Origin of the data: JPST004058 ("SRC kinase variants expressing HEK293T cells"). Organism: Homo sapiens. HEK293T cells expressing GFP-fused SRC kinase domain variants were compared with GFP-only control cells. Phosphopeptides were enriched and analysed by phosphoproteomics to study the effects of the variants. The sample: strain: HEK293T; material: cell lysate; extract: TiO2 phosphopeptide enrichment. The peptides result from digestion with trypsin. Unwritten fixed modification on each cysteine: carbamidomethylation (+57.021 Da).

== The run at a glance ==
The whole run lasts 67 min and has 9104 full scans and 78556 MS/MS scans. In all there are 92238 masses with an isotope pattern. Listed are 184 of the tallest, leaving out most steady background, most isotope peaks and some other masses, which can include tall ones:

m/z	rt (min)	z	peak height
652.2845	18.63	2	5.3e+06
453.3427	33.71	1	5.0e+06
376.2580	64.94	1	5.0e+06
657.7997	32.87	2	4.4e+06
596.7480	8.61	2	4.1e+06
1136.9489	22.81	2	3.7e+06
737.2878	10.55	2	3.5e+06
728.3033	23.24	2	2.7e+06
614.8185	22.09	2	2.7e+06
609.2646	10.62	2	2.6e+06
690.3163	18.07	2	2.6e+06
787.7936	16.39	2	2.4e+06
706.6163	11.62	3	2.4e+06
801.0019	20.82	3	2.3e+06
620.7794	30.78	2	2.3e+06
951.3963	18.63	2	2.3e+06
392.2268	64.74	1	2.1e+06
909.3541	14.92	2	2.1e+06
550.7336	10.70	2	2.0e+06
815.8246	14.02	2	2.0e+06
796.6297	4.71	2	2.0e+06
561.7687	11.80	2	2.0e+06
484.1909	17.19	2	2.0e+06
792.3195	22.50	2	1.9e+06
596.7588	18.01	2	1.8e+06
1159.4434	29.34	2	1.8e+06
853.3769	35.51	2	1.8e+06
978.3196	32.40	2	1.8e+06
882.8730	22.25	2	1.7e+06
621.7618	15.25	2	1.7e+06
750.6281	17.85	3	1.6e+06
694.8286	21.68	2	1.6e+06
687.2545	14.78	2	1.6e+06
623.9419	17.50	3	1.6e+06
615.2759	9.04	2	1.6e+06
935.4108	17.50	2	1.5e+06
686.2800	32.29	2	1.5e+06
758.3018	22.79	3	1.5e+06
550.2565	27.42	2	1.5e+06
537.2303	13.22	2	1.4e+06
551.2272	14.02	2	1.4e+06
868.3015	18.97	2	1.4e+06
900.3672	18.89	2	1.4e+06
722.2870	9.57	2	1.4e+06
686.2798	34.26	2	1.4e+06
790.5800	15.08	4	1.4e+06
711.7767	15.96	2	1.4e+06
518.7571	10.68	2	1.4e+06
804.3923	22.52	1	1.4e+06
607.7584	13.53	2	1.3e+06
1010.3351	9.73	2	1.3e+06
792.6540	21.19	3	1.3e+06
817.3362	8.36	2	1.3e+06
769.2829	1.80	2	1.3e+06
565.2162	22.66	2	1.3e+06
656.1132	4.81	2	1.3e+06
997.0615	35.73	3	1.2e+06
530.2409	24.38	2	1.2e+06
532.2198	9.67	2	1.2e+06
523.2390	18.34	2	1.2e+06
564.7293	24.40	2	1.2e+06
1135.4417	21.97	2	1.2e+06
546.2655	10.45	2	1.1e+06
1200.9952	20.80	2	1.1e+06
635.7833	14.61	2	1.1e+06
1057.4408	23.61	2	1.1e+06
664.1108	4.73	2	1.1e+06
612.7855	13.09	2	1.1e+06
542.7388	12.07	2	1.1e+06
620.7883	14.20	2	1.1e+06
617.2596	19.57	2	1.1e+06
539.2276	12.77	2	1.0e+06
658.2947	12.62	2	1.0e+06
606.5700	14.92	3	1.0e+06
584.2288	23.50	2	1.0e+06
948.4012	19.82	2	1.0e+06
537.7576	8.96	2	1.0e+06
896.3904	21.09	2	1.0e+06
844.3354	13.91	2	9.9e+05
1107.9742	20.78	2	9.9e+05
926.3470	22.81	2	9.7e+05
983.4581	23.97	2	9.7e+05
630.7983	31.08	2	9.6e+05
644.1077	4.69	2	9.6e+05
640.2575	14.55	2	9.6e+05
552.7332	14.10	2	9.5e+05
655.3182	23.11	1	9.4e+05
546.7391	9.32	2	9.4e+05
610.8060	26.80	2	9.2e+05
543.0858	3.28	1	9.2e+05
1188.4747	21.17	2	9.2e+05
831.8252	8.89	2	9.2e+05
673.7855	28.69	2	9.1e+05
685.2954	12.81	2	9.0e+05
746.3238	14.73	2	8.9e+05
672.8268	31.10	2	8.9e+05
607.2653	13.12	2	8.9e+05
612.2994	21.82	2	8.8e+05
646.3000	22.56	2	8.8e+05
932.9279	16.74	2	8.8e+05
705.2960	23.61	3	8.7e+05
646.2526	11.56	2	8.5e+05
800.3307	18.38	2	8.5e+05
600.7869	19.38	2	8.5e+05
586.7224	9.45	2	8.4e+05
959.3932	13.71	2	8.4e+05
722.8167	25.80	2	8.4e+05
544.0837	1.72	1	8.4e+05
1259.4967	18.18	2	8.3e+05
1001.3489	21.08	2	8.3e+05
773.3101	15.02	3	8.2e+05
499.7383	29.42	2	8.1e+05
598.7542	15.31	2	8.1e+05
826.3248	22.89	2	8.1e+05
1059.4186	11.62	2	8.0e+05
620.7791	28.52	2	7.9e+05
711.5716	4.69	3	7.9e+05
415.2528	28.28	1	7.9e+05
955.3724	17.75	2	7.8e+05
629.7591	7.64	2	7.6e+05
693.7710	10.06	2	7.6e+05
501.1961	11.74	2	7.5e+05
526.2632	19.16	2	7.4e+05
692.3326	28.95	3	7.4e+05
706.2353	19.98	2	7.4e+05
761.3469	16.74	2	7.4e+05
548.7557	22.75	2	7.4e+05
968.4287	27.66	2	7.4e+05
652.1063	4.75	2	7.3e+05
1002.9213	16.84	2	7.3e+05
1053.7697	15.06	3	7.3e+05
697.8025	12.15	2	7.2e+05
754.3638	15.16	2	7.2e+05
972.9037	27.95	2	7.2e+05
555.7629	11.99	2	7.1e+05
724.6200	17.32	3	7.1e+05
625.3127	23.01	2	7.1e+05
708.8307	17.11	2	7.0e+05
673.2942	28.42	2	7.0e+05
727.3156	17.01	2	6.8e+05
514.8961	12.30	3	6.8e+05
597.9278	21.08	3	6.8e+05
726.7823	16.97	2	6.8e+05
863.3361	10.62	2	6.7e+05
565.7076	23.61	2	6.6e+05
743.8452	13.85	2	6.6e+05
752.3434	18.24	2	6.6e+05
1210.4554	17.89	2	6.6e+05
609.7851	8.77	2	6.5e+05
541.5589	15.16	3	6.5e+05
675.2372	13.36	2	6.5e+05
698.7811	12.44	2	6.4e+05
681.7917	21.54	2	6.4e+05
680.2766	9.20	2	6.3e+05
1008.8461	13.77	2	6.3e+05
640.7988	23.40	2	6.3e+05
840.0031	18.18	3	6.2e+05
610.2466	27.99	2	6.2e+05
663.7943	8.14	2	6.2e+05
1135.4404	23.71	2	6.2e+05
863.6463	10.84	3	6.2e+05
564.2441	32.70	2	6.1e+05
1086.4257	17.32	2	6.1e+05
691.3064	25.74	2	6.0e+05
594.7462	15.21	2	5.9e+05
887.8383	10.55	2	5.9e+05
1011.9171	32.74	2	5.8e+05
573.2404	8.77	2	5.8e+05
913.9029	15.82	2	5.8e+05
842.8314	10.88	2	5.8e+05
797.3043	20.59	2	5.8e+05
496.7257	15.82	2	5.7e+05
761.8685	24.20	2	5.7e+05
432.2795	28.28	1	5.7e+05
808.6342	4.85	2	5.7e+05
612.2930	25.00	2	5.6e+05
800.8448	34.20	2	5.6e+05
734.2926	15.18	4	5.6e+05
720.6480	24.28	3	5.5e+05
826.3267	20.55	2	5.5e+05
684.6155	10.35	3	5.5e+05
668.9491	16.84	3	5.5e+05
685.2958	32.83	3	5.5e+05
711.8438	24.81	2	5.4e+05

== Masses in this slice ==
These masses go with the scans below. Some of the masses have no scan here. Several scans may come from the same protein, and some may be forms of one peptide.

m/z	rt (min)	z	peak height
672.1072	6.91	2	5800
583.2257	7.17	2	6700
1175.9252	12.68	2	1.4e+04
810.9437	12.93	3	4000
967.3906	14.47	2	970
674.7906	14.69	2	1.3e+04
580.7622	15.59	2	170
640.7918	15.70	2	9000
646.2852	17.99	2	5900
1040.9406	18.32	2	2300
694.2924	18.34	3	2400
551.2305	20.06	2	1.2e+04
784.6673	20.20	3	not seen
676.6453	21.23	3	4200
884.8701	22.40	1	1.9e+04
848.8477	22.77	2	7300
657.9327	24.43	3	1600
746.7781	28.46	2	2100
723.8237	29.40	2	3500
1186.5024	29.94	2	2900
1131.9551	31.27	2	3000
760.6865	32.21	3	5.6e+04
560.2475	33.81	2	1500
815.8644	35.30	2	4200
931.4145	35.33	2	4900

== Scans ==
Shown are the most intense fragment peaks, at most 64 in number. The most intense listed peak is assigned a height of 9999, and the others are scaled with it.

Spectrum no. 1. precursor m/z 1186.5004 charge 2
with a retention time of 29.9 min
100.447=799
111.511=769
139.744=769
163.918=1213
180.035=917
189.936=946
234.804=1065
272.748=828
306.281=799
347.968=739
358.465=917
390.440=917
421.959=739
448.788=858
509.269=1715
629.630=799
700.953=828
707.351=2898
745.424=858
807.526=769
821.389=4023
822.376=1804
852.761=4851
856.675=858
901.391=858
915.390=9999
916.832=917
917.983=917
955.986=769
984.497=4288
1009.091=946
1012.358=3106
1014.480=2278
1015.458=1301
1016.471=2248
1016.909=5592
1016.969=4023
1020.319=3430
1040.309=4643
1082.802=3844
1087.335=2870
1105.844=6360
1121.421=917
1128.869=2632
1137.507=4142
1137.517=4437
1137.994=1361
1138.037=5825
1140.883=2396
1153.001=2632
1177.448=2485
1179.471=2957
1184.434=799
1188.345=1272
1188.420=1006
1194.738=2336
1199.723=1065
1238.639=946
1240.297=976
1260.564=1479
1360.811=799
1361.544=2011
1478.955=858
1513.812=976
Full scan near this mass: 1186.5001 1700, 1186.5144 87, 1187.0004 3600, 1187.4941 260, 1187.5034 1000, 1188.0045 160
Possible sequences:
1) T(+79.97)PAAPASPAAVPS(+79.97)EGSGGSTTGWR (0.20)
2) T(+79.97)PAAPASPAAVPSEGS(+79.97)GGSTTGWR (0.20)
3) TPAAPAS(+79.97)PAAVPSEGS(+79.97)GGSTTGWR (0.10)
4) TPAAPAS(+79.97)PAAVPS(+79.97)EGSGGSTTGWR (0.10)
5) anything else (0.40)
Same sequence; the site is what is uncertain.
From: Major centromere autoantigen B (CENPB, P07199), if the peptide is right
Assigned peaks, assuming the first: y6 = 707.351 | y8 = 821.389 | b10 = 915.390 | b11 = 1014.480 | prec-H3PO4++ = 1137.517 | y13-H3PO4 = 1260.564

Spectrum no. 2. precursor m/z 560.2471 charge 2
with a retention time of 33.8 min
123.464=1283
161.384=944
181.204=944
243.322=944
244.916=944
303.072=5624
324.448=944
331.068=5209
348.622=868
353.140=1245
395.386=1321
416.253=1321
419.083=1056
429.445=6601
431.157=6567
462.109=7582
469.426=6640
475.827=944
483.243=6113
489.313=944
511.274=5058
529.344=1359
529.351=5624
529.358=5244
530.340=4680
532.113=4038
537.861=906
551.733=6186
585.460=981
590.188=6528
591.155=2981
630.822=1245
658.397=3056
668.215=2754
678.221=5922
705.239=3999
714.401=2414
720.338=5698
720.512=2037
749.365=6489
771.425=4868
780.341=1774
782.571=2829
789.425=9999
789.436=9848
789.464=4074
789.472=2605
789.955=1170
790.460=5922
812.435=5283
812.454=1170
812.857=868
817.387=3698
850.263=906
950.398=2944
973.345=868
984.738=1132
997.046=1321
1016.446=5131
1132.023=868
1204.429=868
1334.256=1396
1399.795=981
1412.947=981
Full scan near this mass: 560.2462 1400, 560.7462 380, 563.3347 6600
Possible sequences:
1) SY(+79.97)MELLQR (0.90)
From: Protein CIP2A (CIP2A, Q8TCG1)
Assigned peaks: a2 = 303.072 | b2 = 331.068 | b3 = 462.109 | y4 = 529.344 | prec-NH3++ = 551.733 | b4 = 591.155 | y6-H2O = 771.425 | y6 = 789.425

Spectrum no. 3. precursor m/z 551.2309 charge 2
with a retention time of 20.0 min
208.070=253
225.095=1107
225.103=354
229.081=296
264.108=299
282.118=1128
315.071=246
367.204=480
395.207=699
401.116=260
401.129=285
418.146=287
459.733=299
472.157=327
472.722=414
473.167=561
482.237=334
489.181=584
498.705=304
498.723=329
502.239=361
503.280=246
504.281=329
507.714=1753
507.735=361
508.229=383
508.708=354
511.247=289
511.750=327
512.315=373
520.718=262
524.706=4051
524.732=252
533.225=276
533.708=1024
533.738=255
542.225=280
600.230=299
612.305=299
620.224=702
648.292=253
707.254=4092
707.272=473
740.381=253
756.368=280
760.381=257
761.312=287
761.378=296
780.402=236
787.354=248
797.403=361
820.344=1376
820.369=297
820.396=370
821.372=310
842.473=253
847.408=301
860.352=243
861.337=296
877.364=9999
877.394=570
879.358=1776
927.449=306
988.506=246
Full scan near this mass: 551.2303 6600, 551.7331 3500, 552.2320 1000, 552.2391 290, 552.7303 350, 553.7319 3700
Possible sequences:
1) SHGLSMAY(+79.97)R (0.99)
From: Integrator complex subunit 6 (INTS6, Q9UL03)
Assigned peaks: b2 = 225.095 | b3-H2O = 264.108 | b3 = 282.118 | AY(+79.97) internal = 315.071 | b4 = 395.207 | y2-NH3 = 401.116 | y2 = 418.146 | y3-NH3 = 472.157 | b5 = 482.237 | y3 = 489.181 | y8-H2O++ = 498.705 | prec-H3PO4++ = 502.239 | y8++ = 507.714 | prec-H2O++ = 542.225 | y4 = 620.224 | y5 = 707.254 | y6 = 820.344 | y7-NH3 = 860.352 | y7 = 877.364

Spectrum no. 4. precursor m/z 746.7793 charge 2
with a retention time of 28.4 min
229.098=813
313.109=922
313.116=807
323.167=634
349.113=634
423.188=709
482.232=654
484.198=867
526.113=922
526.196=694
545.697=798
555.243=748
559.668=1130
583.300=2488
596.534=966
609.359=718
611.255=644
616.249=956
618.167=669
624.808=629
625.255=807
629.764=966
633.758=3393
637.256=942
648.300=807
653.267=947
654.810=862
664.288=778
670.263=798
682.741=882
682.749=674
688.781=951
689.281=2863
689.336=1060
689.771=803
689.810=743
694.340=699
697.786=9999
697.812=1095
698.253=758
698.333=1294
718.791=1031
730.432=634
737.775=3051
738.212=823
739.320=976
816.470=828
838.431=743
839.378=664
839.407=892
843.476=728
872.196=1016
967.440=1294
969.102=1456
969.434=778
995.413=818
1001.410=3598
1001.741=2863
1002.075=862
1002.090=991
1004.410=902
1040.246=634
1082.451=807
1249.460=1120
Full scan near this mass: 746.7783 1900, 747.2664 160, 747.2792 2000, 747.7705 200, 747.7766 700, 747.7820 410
Possible sequences:
1) GADS(+79.97)DEDDNSFLK (0.70)
2) anything else (0.30)
From: LIM domain and actin-binding protein 1 (LIMA1, Q9UHB6), if the peptide is right
Assigned peaks: b4-H3PO4 = 313.116 | b5 = 526.113 | y11-H3PO4++ = 633.758 | y11++ = 682.749 | prec-H3PO4++ = 697.786 | prec-H2O++ = 737.775 | y8 = 967.440 | y9 = 1082.451 | y10 = 1249.460

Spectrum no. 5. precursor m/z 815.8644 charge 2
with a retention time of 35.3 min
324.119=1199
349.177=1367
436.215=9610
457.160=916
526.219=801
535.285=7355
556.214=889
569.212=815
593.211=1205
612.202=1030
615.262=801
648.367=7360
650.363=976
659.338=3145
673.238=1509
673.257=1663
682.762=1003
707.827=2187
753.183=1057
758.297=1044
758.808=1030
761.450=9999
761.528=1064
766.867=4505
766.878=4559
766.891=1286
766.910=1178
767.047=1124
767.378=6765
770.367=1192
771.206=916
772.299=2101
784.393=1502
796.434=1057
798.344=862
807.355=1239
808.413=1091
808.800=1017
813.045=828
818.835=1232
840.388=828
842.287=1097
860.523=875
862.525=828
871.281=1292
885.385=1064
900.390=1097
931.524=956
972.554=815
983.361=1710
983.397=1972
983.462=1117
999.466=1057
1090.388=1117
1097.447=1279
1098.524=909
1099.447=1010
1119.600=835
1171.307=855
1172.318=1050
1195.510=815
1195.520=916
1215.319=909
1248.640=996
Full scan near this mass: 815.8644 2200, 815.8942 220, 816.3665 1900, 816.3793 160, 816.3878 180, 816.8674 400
Possible sequences:
1) SES(+79.97)EEEVLLVSSSR (0.80)
2) S(+79.97)ESEEEVLLVSSSR (0.20)
Same sequence; the site is what is uncertain.
From: Diphosphoinositol polyphosphate phosphohydrolase 1 (NUDT3, O95989)
Assigned peaks, assuming the first: y4 = 436.215 | y5 = 535.285 | y6 = 648.367 | b6-H3PO4 = 673.238 | y12++ = 707.827 | y7 = 761.450 | prec-H3PO4++ = 766.878 | b6 = 771.206 | b7-H3PO4 = 772.299 | prec-NH3++ = 807.355 | y8 = 860.523 | b8-H3PO4 = 885.385 | b8 = 983.361 | b10 = 1195.510

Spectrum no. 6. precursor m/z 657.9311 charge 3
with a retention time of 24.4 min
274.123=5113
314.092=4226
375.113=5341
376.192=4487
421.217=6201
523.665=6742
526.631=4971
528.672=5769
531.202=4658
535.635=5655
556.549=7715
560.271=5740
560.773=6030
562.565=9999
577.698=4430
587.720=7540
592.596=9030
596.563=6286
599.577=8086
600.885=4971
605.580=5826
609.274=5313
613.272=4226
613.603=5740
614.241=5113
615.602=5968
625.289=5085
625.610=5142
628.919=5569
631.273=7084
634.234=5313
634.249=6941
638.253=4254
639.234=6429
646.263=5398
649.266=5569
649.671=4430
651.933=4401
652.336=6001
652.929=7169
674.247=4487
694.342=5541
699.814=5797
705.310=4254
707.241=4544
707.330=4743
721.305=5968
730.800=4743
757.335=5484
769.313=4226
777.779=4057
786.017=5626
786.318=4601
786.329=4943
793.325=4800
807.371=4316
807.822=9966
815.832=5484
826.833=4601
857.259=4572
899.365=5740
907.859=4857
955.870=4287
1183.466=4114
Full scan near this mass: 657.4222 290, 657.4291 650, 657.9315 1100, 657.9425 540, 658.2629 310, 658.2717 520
Possible sequences:
1) ASENGHY(+79.97)ELEHLST(+79.97)PK (0.45)
2) ASENGHY(+79.97)ELEHLS(+79.97)TPK (0.10)
3) anything else (0.45)
Same sequence; the site is what is uncertain.
From: Snurportin-1 (SNUPN, O95149), if the peptide is right
Assigned peaks, assuming the first: y5 = 625.289 | prec-H2O+++ = 651.933 | b11++ = 674.247 | b12++ = 730.800 | b14-H3PO4++ = 815.832

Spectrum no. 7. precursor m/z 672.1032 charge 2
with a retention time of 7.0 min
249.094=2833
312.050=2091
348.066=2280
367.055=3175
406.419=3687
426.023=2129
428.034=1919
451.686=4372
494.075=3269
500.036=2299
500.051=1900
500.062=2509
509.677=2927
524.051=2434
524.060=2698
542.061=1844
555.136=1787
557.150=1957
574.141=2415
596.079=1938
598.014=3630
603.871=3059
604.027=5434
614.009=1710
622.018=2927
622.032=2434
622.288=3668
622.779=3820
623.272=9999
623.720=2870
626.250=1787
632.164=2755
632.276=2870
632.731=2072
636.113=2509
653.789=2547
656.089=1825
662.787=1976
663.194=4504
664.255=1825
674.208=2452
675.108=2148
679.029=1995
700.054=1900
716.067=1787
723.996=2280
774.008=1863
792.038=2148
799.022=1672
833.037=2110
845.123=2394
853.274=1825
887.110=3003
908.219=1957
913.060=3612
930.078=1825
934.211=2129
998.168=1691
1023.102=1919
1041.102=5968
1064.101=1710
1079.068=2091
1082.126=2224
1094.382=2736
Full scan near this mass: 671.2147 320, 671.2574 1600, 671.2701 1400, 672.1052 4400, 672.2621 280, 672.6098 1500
Possible sequences: no peptide assigned

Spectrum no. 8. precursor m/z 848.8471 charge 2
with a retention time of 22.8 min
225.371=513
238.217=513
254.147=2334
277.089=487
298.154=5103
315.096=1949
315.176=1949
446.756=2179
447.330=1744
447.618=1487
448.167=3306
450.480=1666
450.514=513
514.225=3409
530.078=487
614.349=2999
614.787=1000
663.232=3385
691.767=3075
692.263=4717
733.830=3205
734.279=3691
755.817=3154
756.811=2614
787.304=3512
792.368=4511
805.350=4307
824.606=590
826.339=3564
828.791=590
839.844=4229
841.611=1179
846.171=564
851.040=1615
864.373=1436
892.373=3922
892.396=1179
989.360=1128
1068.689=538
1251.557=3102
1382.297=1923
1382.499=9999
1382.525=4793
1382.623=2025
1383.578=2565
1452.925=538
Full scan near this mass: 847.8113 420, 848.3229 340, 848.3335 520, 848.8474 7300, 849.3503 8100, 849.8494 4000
Possible sequences:
1) WKPDYDSAASEY(+79.97)GK (0.90)
From: Gamma-soluble NSF attachment protein (NAPG, Q99747)
Assigned peaks: b2-NH3 = 298.154 | b2 = 315.176 | y5 = 663.232 | y12++ = 691.767 | y12++ M+1 = 692.263 | y6 = 734.279 | y13++ = 755.817 | y7-H2O = 787.304 | b6 = 805.350 | prec-H2O++ = 839.844 | b7 = 892.373 | y9-H2O = 989.360 | y12 = 1382.525

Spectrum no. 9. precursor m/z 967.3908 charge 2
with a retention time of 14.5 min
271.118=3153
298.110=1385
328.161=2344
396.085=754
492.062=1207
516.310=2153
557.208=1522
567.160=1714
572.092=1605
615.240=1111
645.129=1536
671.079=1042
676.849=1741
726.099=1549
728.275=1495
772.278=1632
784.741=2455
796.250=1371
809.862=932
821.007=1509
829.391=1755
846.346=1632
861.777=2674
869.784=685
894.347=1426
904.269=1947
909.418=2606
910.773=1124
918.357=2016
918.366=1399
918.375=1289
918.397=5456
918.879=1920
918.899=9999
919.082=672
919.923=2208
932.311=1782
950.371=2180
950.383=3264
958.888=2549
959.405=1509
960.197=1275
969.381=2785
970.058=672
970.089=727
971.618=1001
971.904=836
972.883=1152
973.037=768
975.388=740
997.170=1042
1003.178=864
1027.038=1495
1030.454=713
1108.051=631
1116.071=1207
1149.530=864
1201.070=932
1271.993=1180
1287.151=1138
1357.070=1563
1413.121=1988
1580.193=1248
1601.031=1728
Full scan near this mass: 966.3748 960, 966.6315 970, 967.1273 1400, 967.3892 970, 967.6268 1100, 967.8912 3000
Possible sequences: unassigned

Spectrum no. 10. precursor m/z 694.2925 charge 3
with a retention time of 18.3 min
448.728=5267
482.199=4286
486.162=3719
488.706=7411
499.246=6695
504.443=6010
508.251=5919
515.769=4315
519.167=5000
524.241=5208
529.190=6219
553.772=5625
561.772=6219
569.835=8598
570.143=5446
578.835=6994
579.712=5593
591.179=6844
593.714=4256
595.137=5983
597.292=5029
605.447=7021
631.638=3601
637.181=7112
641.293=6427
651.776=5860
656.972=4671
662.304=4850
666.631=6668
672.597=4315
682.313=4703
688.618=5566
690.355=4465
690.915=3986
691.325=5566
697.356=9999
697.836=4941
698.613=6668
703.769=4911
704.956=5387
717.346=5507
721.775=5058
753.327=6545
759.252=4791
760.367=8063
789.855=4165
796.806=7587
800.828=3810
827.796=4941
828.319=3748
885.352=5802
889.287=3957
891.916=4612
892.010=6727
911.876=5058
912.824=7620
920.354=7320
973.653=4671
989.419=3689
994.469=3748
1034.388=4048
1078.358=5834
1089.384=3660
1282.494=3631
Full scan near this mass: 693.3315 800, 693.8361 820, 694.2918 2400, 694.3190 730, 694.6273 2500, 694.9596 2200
Possible sequences:
1) IKADPDGPEAQAEACS(+79.97)GER (0.90)
From: H/ACA ribonucleoprotein complex subunit 2 (NHP2, Q9NX24)
Assigned peaks: b11++ = 561.772 | y10++ = 579.712 | b12++ = 597.292 | prec-NH3+++ = 688.618 | b7 = 697.356 | y6 = 759.252 | y17++ = 920.354 | y9-H3PO4 = 989.419 | b10 = 994.469

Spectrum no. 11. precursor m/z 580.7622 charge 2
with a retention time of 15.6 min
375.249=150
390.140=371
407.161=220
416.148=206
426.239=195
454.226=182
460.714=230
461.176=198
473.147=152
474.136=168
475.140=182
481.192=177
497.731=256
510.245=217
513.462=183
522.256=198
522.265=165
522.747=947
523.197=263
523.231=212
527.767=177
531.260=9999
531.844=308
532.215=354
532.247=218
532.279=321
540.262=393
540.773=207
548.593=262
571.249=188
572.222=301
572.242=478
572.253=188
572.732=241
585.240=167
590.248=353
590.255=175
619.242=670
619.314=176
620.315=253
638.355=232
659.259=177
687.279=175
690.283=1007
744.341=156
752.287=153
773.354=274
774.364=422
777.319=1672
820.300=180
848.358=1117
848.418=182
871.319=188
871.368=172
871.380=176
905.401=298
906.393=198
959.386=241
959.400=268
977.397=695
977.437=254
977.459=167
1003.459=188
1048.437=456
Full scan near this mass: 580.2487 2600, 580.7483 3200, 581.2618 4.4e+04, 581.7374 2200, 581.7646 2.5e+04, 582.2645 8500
Possible sequences: no reliable match

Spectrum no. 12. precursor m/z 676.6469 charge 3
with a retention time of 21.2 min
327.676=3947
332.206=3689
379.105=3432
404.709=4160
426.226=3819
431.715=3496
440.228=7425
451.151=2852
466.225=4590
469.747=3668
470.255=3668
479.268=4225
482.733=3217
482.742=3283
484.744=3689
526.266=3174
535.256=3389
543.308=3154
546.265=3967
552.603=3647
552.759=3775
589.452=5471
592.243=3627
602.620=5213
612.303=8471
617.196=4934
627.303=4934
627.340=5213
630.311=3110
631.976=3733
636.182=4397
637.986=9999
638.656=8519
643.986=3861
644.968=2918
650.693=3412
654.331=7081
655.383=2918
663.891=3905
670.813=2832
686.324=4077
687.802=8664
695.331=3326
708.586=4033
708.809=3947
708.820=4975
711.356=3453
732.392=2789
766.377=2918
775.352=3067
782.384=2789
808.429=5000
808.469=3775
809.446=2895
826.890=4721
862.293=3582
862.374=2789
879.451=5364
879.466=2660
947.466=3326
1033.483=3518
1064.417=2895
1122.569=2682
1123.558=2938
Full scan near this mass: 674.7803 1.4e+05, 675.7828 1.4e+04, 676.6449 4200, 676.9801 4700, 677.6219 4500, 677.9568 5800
Possible sequences:
1) FIHQQPQSSS(+79.97)PVYGSSAK (0.60)
2) FIHQQPQSS(+79.97)SPVYGSSAK (0.25)
3) FIHQQPQS(+79.97)SSPVYGSSAK (0.05)
Same sequence; the site is what is uncertain.
From: Paxillin (PXN, P49023)
Assigned peaks, assuming the first: b5++ = 327.676 | y8++ = 404.709 | b7-NH3++ = 431.715 | b7++ = 440.228 | y10-H3PO4++ = 482.742 | y11-H3PO4++ = 526.266 | y6 = 612.303 | prec-H3PO4+++ = 643.986 | b5 = 654.331 | y13++ = 687.802 | b12++ = 708.820 | y7 = 711.356 | y8 = 808.429 | b15++ = 862.374 | b7 = 879.451

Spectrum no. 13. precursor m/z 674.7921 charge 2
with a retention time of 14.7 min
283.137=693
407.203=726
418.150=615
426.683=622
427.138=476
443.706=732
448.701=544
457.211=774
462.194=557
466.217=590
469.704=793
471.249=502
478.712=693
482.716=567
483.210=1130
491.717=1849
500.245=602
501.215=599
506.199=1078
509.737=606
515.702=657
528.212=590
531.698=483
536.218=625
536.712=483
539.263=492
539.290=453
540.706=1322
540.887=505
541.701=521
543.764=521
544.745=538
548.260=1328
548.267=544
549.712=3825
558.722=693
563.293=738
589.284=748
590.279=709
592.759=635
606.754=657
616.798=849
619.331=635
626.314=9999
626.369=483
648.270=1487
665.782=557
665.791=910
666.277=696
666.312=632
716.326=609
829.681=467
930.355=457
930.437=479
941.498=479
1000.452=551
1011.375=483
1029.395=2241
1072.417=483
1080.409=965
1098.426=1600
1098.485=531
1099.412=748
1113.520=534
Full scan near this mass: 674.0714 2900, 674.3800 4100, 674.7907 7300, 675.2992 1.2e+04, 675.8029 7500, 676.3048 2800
Possible sequences:
1) RGSATSS(+79.97)SNTSLT (0.25)
2) RGSATSSS(+79.97)NTSLT (0.20)
3) RGSATS(+79.97)SSNTSLT (0.20)
4) RGS(+79.97)ATSSSNTSLT (0.10)
5) anything else (0.25)
Same sequence; the site is what is uncertain.
From: Fibronectin type III and SPRY domain-containing protein 1 (FSD1, Q9BTV5), if the peptide is right
Assigned peaks, assuming the first: b10-H3PO4++ = 466.217 | b10-H2O++ = 506.199 | b11-H3PO4++ = 509.737 | b11-H2O++ = 549.712 | b11++ = 558.722 | b12-NH3++ = 606.754 | prec-H2O++ = 665.782 | prec-NH3++ = 666.277 | b8-H3PO4 = 716.326 | b10-H2O = 1011.375 | b10 = 1029.395 | b11-H2O = 1098.426 | b11-NH3 = 1099.412

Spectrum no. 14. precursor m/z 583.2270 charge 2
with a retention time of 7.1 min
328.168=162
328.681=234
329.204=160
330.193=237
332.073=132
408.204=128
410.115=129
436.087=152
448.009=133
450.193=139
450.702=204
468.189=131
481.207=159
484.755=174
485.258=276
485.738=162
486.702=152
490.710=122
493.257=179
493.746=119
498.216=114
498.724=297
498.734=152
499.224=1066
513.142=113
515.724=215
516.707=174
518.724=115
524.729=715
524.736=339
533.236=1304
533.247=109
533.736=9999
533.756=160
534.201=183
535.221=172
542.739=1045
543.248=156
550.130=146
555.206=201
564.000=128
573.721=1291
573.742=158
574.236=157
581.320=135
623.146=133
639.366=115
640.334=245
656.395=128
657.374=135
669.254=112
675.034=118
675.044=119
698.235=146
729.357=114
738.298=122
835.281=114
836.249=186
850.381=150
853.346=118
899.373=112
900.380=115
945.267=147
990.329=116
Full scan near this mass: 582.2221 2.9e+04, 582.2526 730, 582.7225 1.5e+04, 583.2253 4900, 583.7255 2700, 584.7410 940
Possible sequences:
1) NS(+79.97)AGSVSSSCK with an M+2 precursor (0.15)
2) NSAGS(+79.97)VSSSCK with an M+2 precursor (0.15)
3) NSAGSVS(+79.97)SSCK with an M+2 precursor (0.15)
4) anything else (0.55)
Same sequence; the site is what is uncertain.
From: Titin (TTN, Q8WZ42), if the peptide is right
Assigned peaks, assuming the first: b4 = 410.115 | y4 = 481.207 | prec-H3PO4++ = 533.236 | prec-H3PO4++ M+1 = 533.736 | prec-NH3++ = 573.721

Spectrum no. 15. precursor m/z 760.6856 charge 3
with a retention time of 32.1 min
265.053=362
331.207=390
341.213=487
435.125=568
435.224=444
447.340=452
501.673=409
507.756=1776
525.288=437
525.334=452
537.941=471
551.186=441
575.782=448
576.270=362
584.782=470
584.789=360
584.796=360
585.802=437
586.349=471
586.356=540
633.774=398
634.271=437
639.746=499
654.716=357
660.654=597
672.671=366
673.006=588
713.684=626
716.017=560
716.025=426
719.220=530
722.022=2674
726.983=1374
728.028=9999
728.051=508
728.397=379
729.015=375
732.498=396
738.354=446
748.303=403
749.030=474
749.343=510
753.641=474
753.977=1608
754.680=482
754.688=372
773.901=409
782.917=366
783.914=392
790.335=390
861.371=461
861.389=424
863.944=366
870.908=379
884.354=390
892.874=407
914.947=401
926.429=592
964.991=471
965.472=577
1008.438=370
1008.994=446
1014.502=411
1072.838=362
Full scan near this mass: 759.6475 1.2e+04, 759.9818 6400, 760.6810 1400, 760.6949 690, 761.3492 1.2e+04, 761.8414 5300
Possible sequences:
1) S(+79.97)PSTTYLHTPTPSEDAAIPSK (0.80)
2) anything else (0.20)
From: Chromatin assembly factor 1 subunit A (CHAF1A, Q13111), if the peptide is right
Assigned peaks: b4-H2O = 435.125 | y10++ = 507.756 | b11-H3PO4++ = 584.789 | y6 = 586.356 | b11++ = 633.774 | b11++ M+1 = 634.271 | y19+++ = 672.671 | y19+++ M+1 = 673.006 | prec-H3PO4+++ = 728.028 | prec-H2O+++ = 754.680 | y15-NH3++ = 773.901 | b14++ = 790.335 | y16++ = 863.944 | b18-H3PO4++ = 926.429 | y18++ = 964.991 | y10 = 1014.502

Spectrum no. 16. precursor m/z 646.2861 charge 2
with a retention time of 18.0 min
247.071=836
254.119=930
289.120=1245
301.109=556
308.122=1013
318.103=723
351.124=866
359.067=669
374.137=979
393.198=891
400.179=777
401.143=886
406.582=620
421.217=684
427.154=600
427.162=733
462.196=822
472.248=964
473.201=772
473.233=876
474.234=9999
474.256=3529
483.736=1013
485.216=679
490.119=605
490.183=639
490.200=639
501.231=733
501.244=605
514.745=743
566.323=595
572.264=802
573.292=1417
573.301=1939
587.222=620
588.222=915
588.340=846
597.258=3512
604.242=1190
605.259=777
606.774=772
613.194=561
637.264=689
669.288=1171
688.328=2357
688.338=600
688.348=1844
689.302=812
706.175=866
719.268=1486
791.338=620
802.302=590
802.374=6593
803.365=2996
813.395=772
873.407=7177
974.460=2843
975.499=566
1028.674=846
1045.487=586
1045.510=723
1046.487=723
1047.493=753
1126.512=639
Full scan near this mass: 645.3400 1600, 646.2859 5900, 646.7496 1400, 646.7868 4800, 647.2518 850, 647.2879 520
Possible sequences:
1) MDATANDVPSDR (0.99)
From: Protein disulfide-isomerase A4 (PDIA4, P13667)
Assigned peaks: b2 = 247.071 | b4-H2O = 401.143 | y4 = 474.234 | b5 = 490.200 | y10-NH3++ = 514.745 | y5 = 573.301 | b6-NH3 = 587.222 | b6 = 604.242 | y6 = 688.328 | b7 = 719.268 | y7 = 802.374 | y8 = 873.407 | y9 = 974.460 | y10 = 1045.487 | y10 M+1 = 1046.487 | y10 M+2 = 1047.493

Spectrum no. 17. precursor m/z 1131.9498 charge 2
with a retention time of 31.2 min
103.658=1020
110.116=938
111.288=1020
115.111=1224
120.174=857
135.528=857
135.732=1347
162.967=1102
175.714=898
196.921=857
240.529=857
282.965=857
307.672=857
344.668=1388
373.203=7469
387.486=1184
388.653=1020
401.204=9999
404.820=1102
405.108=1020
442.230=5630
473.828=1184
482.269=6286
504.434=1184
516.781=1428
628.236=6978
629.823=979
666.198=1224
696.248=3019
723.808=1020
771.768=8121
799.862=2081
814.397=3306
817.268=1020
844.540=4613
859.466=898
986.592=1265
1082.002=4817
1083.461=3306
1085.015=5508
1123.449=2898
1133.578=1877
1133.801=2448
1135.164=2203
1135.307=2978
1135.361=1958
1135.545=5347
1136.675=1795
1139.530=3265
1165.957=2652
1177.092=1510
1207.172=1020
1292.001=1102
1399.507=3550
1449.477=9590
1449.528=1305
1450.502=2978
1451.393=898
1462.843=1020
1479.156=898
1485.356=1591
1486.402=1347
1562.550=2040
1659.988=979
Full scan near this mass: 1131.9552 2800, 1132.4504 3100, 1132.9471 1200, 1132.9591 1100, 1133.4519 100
Possible sequences:
1) LSEAVWQPEEHYSS(+79.97)S(+79.97)PEK (0.35)
2) LSEAVWQPEEHYS(+79.97)SS(+79.97)PEK (0.35)
3) LSEAVWQPEEHY(+79.97)SSS(+79.97)PEK (0.15)
4) anything else (0.15)
Same sequence; the site is what is uncertain.
From: DmX-like protein 1 (DMXL1, Q9Y485)
Assigned peaks, assuming the first: y3 = 373.203 | b4 = 401.204 | y4-H3PO4 = 442.230 | b5-H2O = 482.269 | y6-H3PO4 = 696.248 | b7 = 814.397 | prec-NH3++ = 1123.449 | y11 = 1449.477

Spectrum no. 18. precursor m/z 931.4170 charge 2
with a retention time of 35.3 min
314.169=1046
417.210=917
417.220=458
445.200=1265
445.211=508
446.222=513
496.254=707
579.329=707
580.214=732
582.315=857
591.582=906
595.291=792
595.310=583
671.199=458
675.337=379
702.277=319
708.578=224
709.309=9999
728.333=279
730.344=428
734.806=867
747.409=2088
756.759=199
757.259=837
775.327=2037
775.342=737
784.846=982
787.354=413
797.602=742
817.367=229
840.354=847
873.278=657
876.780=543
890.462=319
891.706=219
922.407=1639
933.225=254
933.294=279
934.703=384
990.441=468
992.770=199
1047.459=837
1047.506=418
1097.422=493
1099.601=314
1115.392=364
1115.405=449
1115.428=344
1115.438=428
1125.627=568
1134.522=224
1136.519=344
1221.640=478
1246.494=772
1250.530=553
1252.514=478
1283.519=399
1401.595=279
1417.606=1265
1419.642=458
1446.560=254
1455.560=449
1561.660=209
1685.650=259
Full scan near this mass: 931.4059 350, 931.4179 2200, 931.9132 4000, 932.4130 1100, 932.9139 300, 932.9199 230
Possible sequences:
1) LAEMPADSGY(+79.97)PAYLGAR (0.99)
From: V-type proton ATPase catalytic subunit A (ATP6V1A, P38606)
Assigned peaks: b3 = 314.169 | b4 = 445.211 | y5 = 579.329 | b6-H2O = 595.291 | y13++ = 709.309 | b7 = 728.333 | y7 = 747.409 | prec-H2O++ = 922.407 | y8 = 990.441 | y9 = 1047.459 | b10 = 1115.405 | b12 = 1283.519 | y13 = 1417.606 | b13 = 1446.560

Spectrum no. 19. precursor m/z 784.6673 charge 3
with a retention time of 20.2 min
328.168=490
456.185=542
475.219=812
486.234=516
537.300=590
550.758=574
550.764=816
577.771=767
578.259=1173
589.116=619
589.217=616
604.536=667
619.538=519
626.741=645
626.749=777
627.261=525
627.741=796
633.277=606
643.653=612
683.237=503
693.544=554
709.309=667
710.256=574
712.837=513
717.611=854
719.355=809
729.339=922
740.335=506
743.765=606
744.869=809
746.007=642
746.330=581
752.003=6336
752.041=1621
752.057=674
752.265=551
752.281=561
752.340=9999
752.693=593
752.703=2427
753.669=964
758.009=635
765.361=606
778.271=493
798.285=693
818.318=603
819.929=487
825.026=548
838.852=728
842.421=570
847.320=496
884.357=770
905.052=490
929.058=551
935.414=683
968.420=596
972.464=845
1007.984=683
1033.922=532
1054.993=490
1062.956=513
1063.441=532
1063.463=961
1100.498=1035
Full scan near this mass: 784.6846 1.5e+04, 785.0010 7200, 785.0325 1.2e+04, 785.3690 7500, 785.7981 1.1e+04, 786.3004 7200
Possible sequences:
1) ARPMEGSLEEPQETSHS(+79.97)GSDK (0.45)
2) ARPMEGSLEEPQETSHSGS(+79.97)DK (0.35)
3) ARPMEGSLEEPQETS(+79.97)HSGSDK (0.05)
4) anything else (0.15)
Same sequence; the site is what is uncertain.
From: Regulator of nonsense transcripts 3A (UPF3A, Q9H1J1)
Assigned peaks, assuming the first: y5-H3PO4 = 475.219 | b9++ = 486.234 | b10++ = 550.758 | y11++ = 626.749 | y6 = 710.256 | b7 = 729.339 | prec-H3PO4+++ = 752.003 | b8 = 842.421 | y15-NH3++ = 847.320 | y16++ = 884.357 | b10 = 1100.498

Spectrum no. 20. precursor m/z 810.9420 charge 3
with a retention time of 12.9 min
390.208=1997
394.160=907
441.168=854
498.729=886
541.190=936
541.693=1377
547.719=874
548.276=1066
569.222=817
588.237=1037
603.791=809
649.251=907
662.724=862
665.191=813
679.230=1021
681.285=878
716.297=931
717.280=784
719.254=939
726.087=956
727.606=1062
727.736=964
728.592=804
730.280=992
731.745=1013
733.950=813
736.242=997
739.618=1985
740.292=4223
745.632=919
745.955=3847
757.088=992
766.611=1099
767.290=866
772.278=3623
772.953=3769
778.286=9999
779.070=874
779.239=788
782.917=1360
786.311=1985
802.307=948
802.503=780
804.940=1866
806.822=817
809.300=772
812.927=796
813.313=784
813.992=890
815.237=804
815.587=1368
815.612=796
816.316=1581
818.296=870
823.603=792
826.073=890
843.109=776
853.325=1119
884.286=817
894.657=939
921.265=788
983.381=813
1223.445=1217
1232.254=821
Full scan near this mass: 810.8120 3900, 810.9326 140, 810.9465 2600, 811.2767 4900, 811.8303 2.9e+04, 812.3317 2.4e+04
Possible sequences:
1) HLDGEEDGS(+79.97)SDQS(+79.97)QAS(+79.97)GTTGGR (0.40)
2) HLDGEEDGSS(+79.97)DQS(+79.97)QAS(+79.97)GTTGGR (0.30)
3) anything else (0.30)
Same sequence; the site is what is uncertain.
From: Melanoma-associated antigen D2 (MAGED2, Q9UNF1), if the peptide is right
Assigned peaks, assuming the first: y4 = 390.208 | y10++ = 541.190 | y6 = 548.276 | y12++ = 662.724 | b6 = 681.285 | prec-H3PO4+++ = 778.286 | y8 = 786.311 | prec-H2O+++ = 804.940 | b8 = 853.325 | y10-H3PO4 = 983.381

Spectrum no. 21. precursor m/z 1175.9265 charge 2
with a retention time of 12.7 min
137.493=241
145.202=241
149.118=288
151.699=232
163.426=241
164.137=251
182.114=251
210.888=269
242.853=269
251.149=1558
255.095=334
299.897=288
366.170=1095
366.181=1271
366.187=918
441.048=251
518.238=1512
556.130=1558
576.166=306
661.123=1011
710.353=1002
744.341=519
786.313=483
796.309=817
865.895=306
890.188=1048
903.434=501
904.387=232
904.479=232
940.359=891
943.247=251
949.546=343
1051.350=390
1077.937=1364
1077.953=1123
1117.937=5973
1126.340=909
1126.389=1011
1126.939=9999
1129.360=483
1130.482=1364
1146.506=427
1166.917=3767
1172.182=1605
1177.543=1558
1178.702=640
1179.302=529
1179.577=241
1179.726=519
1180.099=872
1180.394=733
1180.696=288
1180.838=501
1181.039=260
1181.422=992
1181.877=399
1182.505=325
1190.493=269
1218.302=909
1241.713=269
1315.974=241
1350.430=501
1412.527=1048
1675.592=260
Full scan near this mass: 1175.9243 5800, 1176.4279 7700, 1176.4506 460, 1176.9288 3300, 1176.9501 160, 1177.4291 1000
Possible sequences:
1) HLDGEEDGSS(+79.97)DQSQAS(+79.97)GTTGGR (0.35)
2) HLDGEEDGSS(+79.97)DQSQASGTT(+79.97)GGR (0.25)
3) HLDGEEDGSS(+79.97)DQSQASGT(+79.97)TGGR (0.25)
4) anything else (0.15)
Same sequence; the site is what is uncertain.
From: Melanoma-associated antigen D2 (MAGED2, Q9UNF1)
Assigned peaks, assuming the first: b2 = 251.149 | b3 = 366.181 | y8 = 786.313 | b7 = 796.309 | y10-H3PO4 = 903.434 | b9 = 940.359 | b20-H2O++ = 1051.350 | prec-H3PO4++ = 1126.939 | y12-H3PO4 = 1146.506 | prec-H2O++ = 1166.917 | b12 = 1350.430

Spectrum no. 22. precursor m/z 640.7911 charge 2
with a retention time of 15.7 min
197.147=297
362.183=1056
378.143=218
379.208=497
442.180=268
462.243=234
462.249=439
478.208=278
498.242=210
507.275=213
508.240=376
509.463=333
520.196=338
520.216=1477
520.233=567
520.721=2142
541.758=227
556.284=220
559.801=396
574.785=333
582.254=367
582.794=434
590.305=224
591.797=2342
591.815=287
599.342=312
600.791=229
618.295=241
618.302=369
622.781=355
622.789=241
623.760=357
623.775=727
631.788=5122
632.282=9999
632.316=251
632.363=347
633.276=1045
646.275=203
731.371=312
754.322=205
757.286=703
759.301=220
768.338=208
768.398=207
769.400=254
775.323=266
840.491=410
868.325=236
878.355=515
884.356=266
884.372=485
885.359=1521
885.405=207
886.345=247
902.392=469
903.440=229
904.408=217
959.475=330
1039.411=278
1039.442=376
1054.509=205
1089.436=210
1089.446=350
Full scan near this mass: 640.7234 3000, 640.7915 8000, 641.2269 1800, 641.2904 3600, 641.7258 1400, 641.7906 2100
Possible sequences:
1) QIHQQLY(+79.97)DR (0.90)
From: Tubulin-specific chaperone D (TBCD, Q9BTW9)
Assigned peaks: b3-NH3 = 362.183 | b3 = 379.208 | b4 = 507.275 | y7++ = 520.216 | prec-H3PO4++ = 591.797 | b5-NH3 = 618.302 | prec-H2O++ = 631.788 | prec-NH3++ = 632.282 | y4 = 646.275 | b6-NH3 = 731.371 | y5-NH3 = 757.286 | y6-H2O = 884.372 | y6-NH3 = 885.359 | y6 = 902.392 | y7 = 1039.442 | b8-NH3 = 1089.436

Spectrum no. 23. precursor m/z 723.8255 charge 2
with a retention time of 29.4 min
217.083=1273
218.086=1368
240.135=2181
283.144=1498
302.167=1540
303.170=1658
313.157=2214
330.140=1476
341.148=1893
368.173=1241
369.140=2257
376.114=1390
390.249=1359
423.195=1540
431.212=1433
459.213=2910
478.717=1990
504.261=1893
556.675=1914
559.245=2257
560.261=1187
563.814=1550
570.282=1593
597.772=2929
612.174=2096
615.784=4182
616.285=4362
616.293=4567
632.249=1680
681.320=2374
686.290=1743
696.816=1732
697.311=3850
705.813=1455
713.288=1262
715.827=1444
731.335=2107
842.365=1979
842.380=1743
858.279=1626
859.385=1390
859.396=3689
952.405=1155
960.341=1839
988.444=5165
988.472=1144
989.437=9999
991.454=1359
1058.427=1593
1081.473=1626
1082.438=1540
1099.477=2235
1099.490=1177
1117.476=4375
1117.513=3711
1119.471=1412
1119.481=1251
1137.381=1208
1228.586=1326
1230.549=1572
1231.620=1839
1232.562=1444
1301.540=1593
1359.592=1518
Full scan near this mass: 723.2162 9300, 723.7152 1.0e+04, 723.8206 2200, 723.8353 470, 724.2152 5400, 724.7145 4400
Possible sequences:
1) SEIEEQY(+79.97)VLEK (0.99)
From: Zinc finger protein 518A (ZNF518A, Q6AHZ1)
Assigned peaks: b2 = 217.083 | a3 = 302.167 | a4 = 431.212 | b4 = 459.213 | y8++ = 559.245 | y9++ = 615.784 | y9++ M+1 = 616.285 | y5 = 731.335 | y6-NH3 = 842.365 | y6 = 859.396 | y7 = 988.444 | b8 = 1058.427 | y8-H2O = 1099.477 | y8 = 1117.476 | y9 = 1230.549 | y10 = 1359.592

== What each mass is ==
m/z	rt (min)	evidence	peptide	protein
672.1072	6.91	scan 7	unknown	-
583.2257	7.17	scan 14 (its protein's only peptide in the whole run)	NS(+79.97)AGSVSSSCK with an M+2 precursor (only a guess)	TTN, if the peptide is right (rests on one peptide)
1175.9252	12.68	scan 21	HLDGEEDGSS(+79.97)DQSQAS(+79.97)GTTGGR (site uncertain)	MAGED2
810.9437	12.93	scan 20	HLDGEEDGS(+79.97)SDQS(+79.97)QAS(+79.97)GTTGGR (only a guess)	MAGED2, if the peptide is right
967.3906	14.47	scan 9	unknown	-
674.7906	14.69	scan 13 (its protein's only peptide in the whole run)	RGSATSS(+79.97)SNTSLT (only a guess)	FSD1, if the peptide is right (rests on one peptide)
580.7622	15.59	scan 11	unknown	-
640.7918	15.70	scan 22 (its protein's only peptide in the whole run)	QIHQQLY(+79.97)DR	TBCD (rests on one peptide)
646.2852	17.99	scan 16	MDATANDVPSDR	PDIA4
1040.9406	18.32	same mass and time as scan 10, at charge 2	IKADPDGPEAQAEACS(+79.97)GER	NHP2
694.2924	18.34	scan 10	IKADPDGPEAQAEACS(+79.97)GER	NHP2
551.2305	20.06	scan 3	SHGLSMAY(+79.97)R	INTS6
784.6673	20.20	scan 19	ARPMEGSLEEPQETSHS(+79.97)GSDK (site uncertain)	UPF3A
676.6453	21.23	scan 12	FIHQQPQSSS(+79.97)PVYGSSAK (site uncertain)	PXN
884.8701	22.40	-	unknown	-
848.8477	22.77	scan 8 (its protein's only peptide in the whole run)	WKPDYDSAASEY(+79.97)GK	NAPG (rests on one peptide)
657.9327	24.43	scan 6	ASENGHY(+79.97)ELEHLST(+79.97)PK (only a guess)	SNUPN, if the peptide is right
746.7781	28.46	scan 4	GADS(+79.97)DEDDNSFLK (uncertain)	LIMA1, if the peptide is right
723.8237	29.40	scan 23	SEIEEQY(+79.97)VLEK	ZNF518A
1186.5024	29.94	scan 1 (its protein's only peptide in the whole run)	T(+79.97)PAAPASPAAVPS(+79.97)EGSGGSTTGWR (only a guess)	CENPB, if the peptide is right (rests on one peptide)
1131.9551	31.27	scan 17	LSEAVWQPEEHYSS(+79.97)S(+79.97)PEK (site uncertain)	DMXL1
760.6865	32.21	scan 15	S(+79.97)PSTTYLHTPTPSEDAAIPSK (uncertain)	CHAF1A, if the peptide is right
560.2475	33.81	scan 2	SY(+79.97)MELLQR	CIP2A
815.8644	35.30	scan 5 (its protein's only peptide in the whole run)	SES(+79.97)EEEVLLVSSSR (site uncertain)	NUDT3 (rests on one peptide)
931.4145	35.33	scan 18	LAEMPADSGY(+79.97)PAYLGAR	ATP6V1A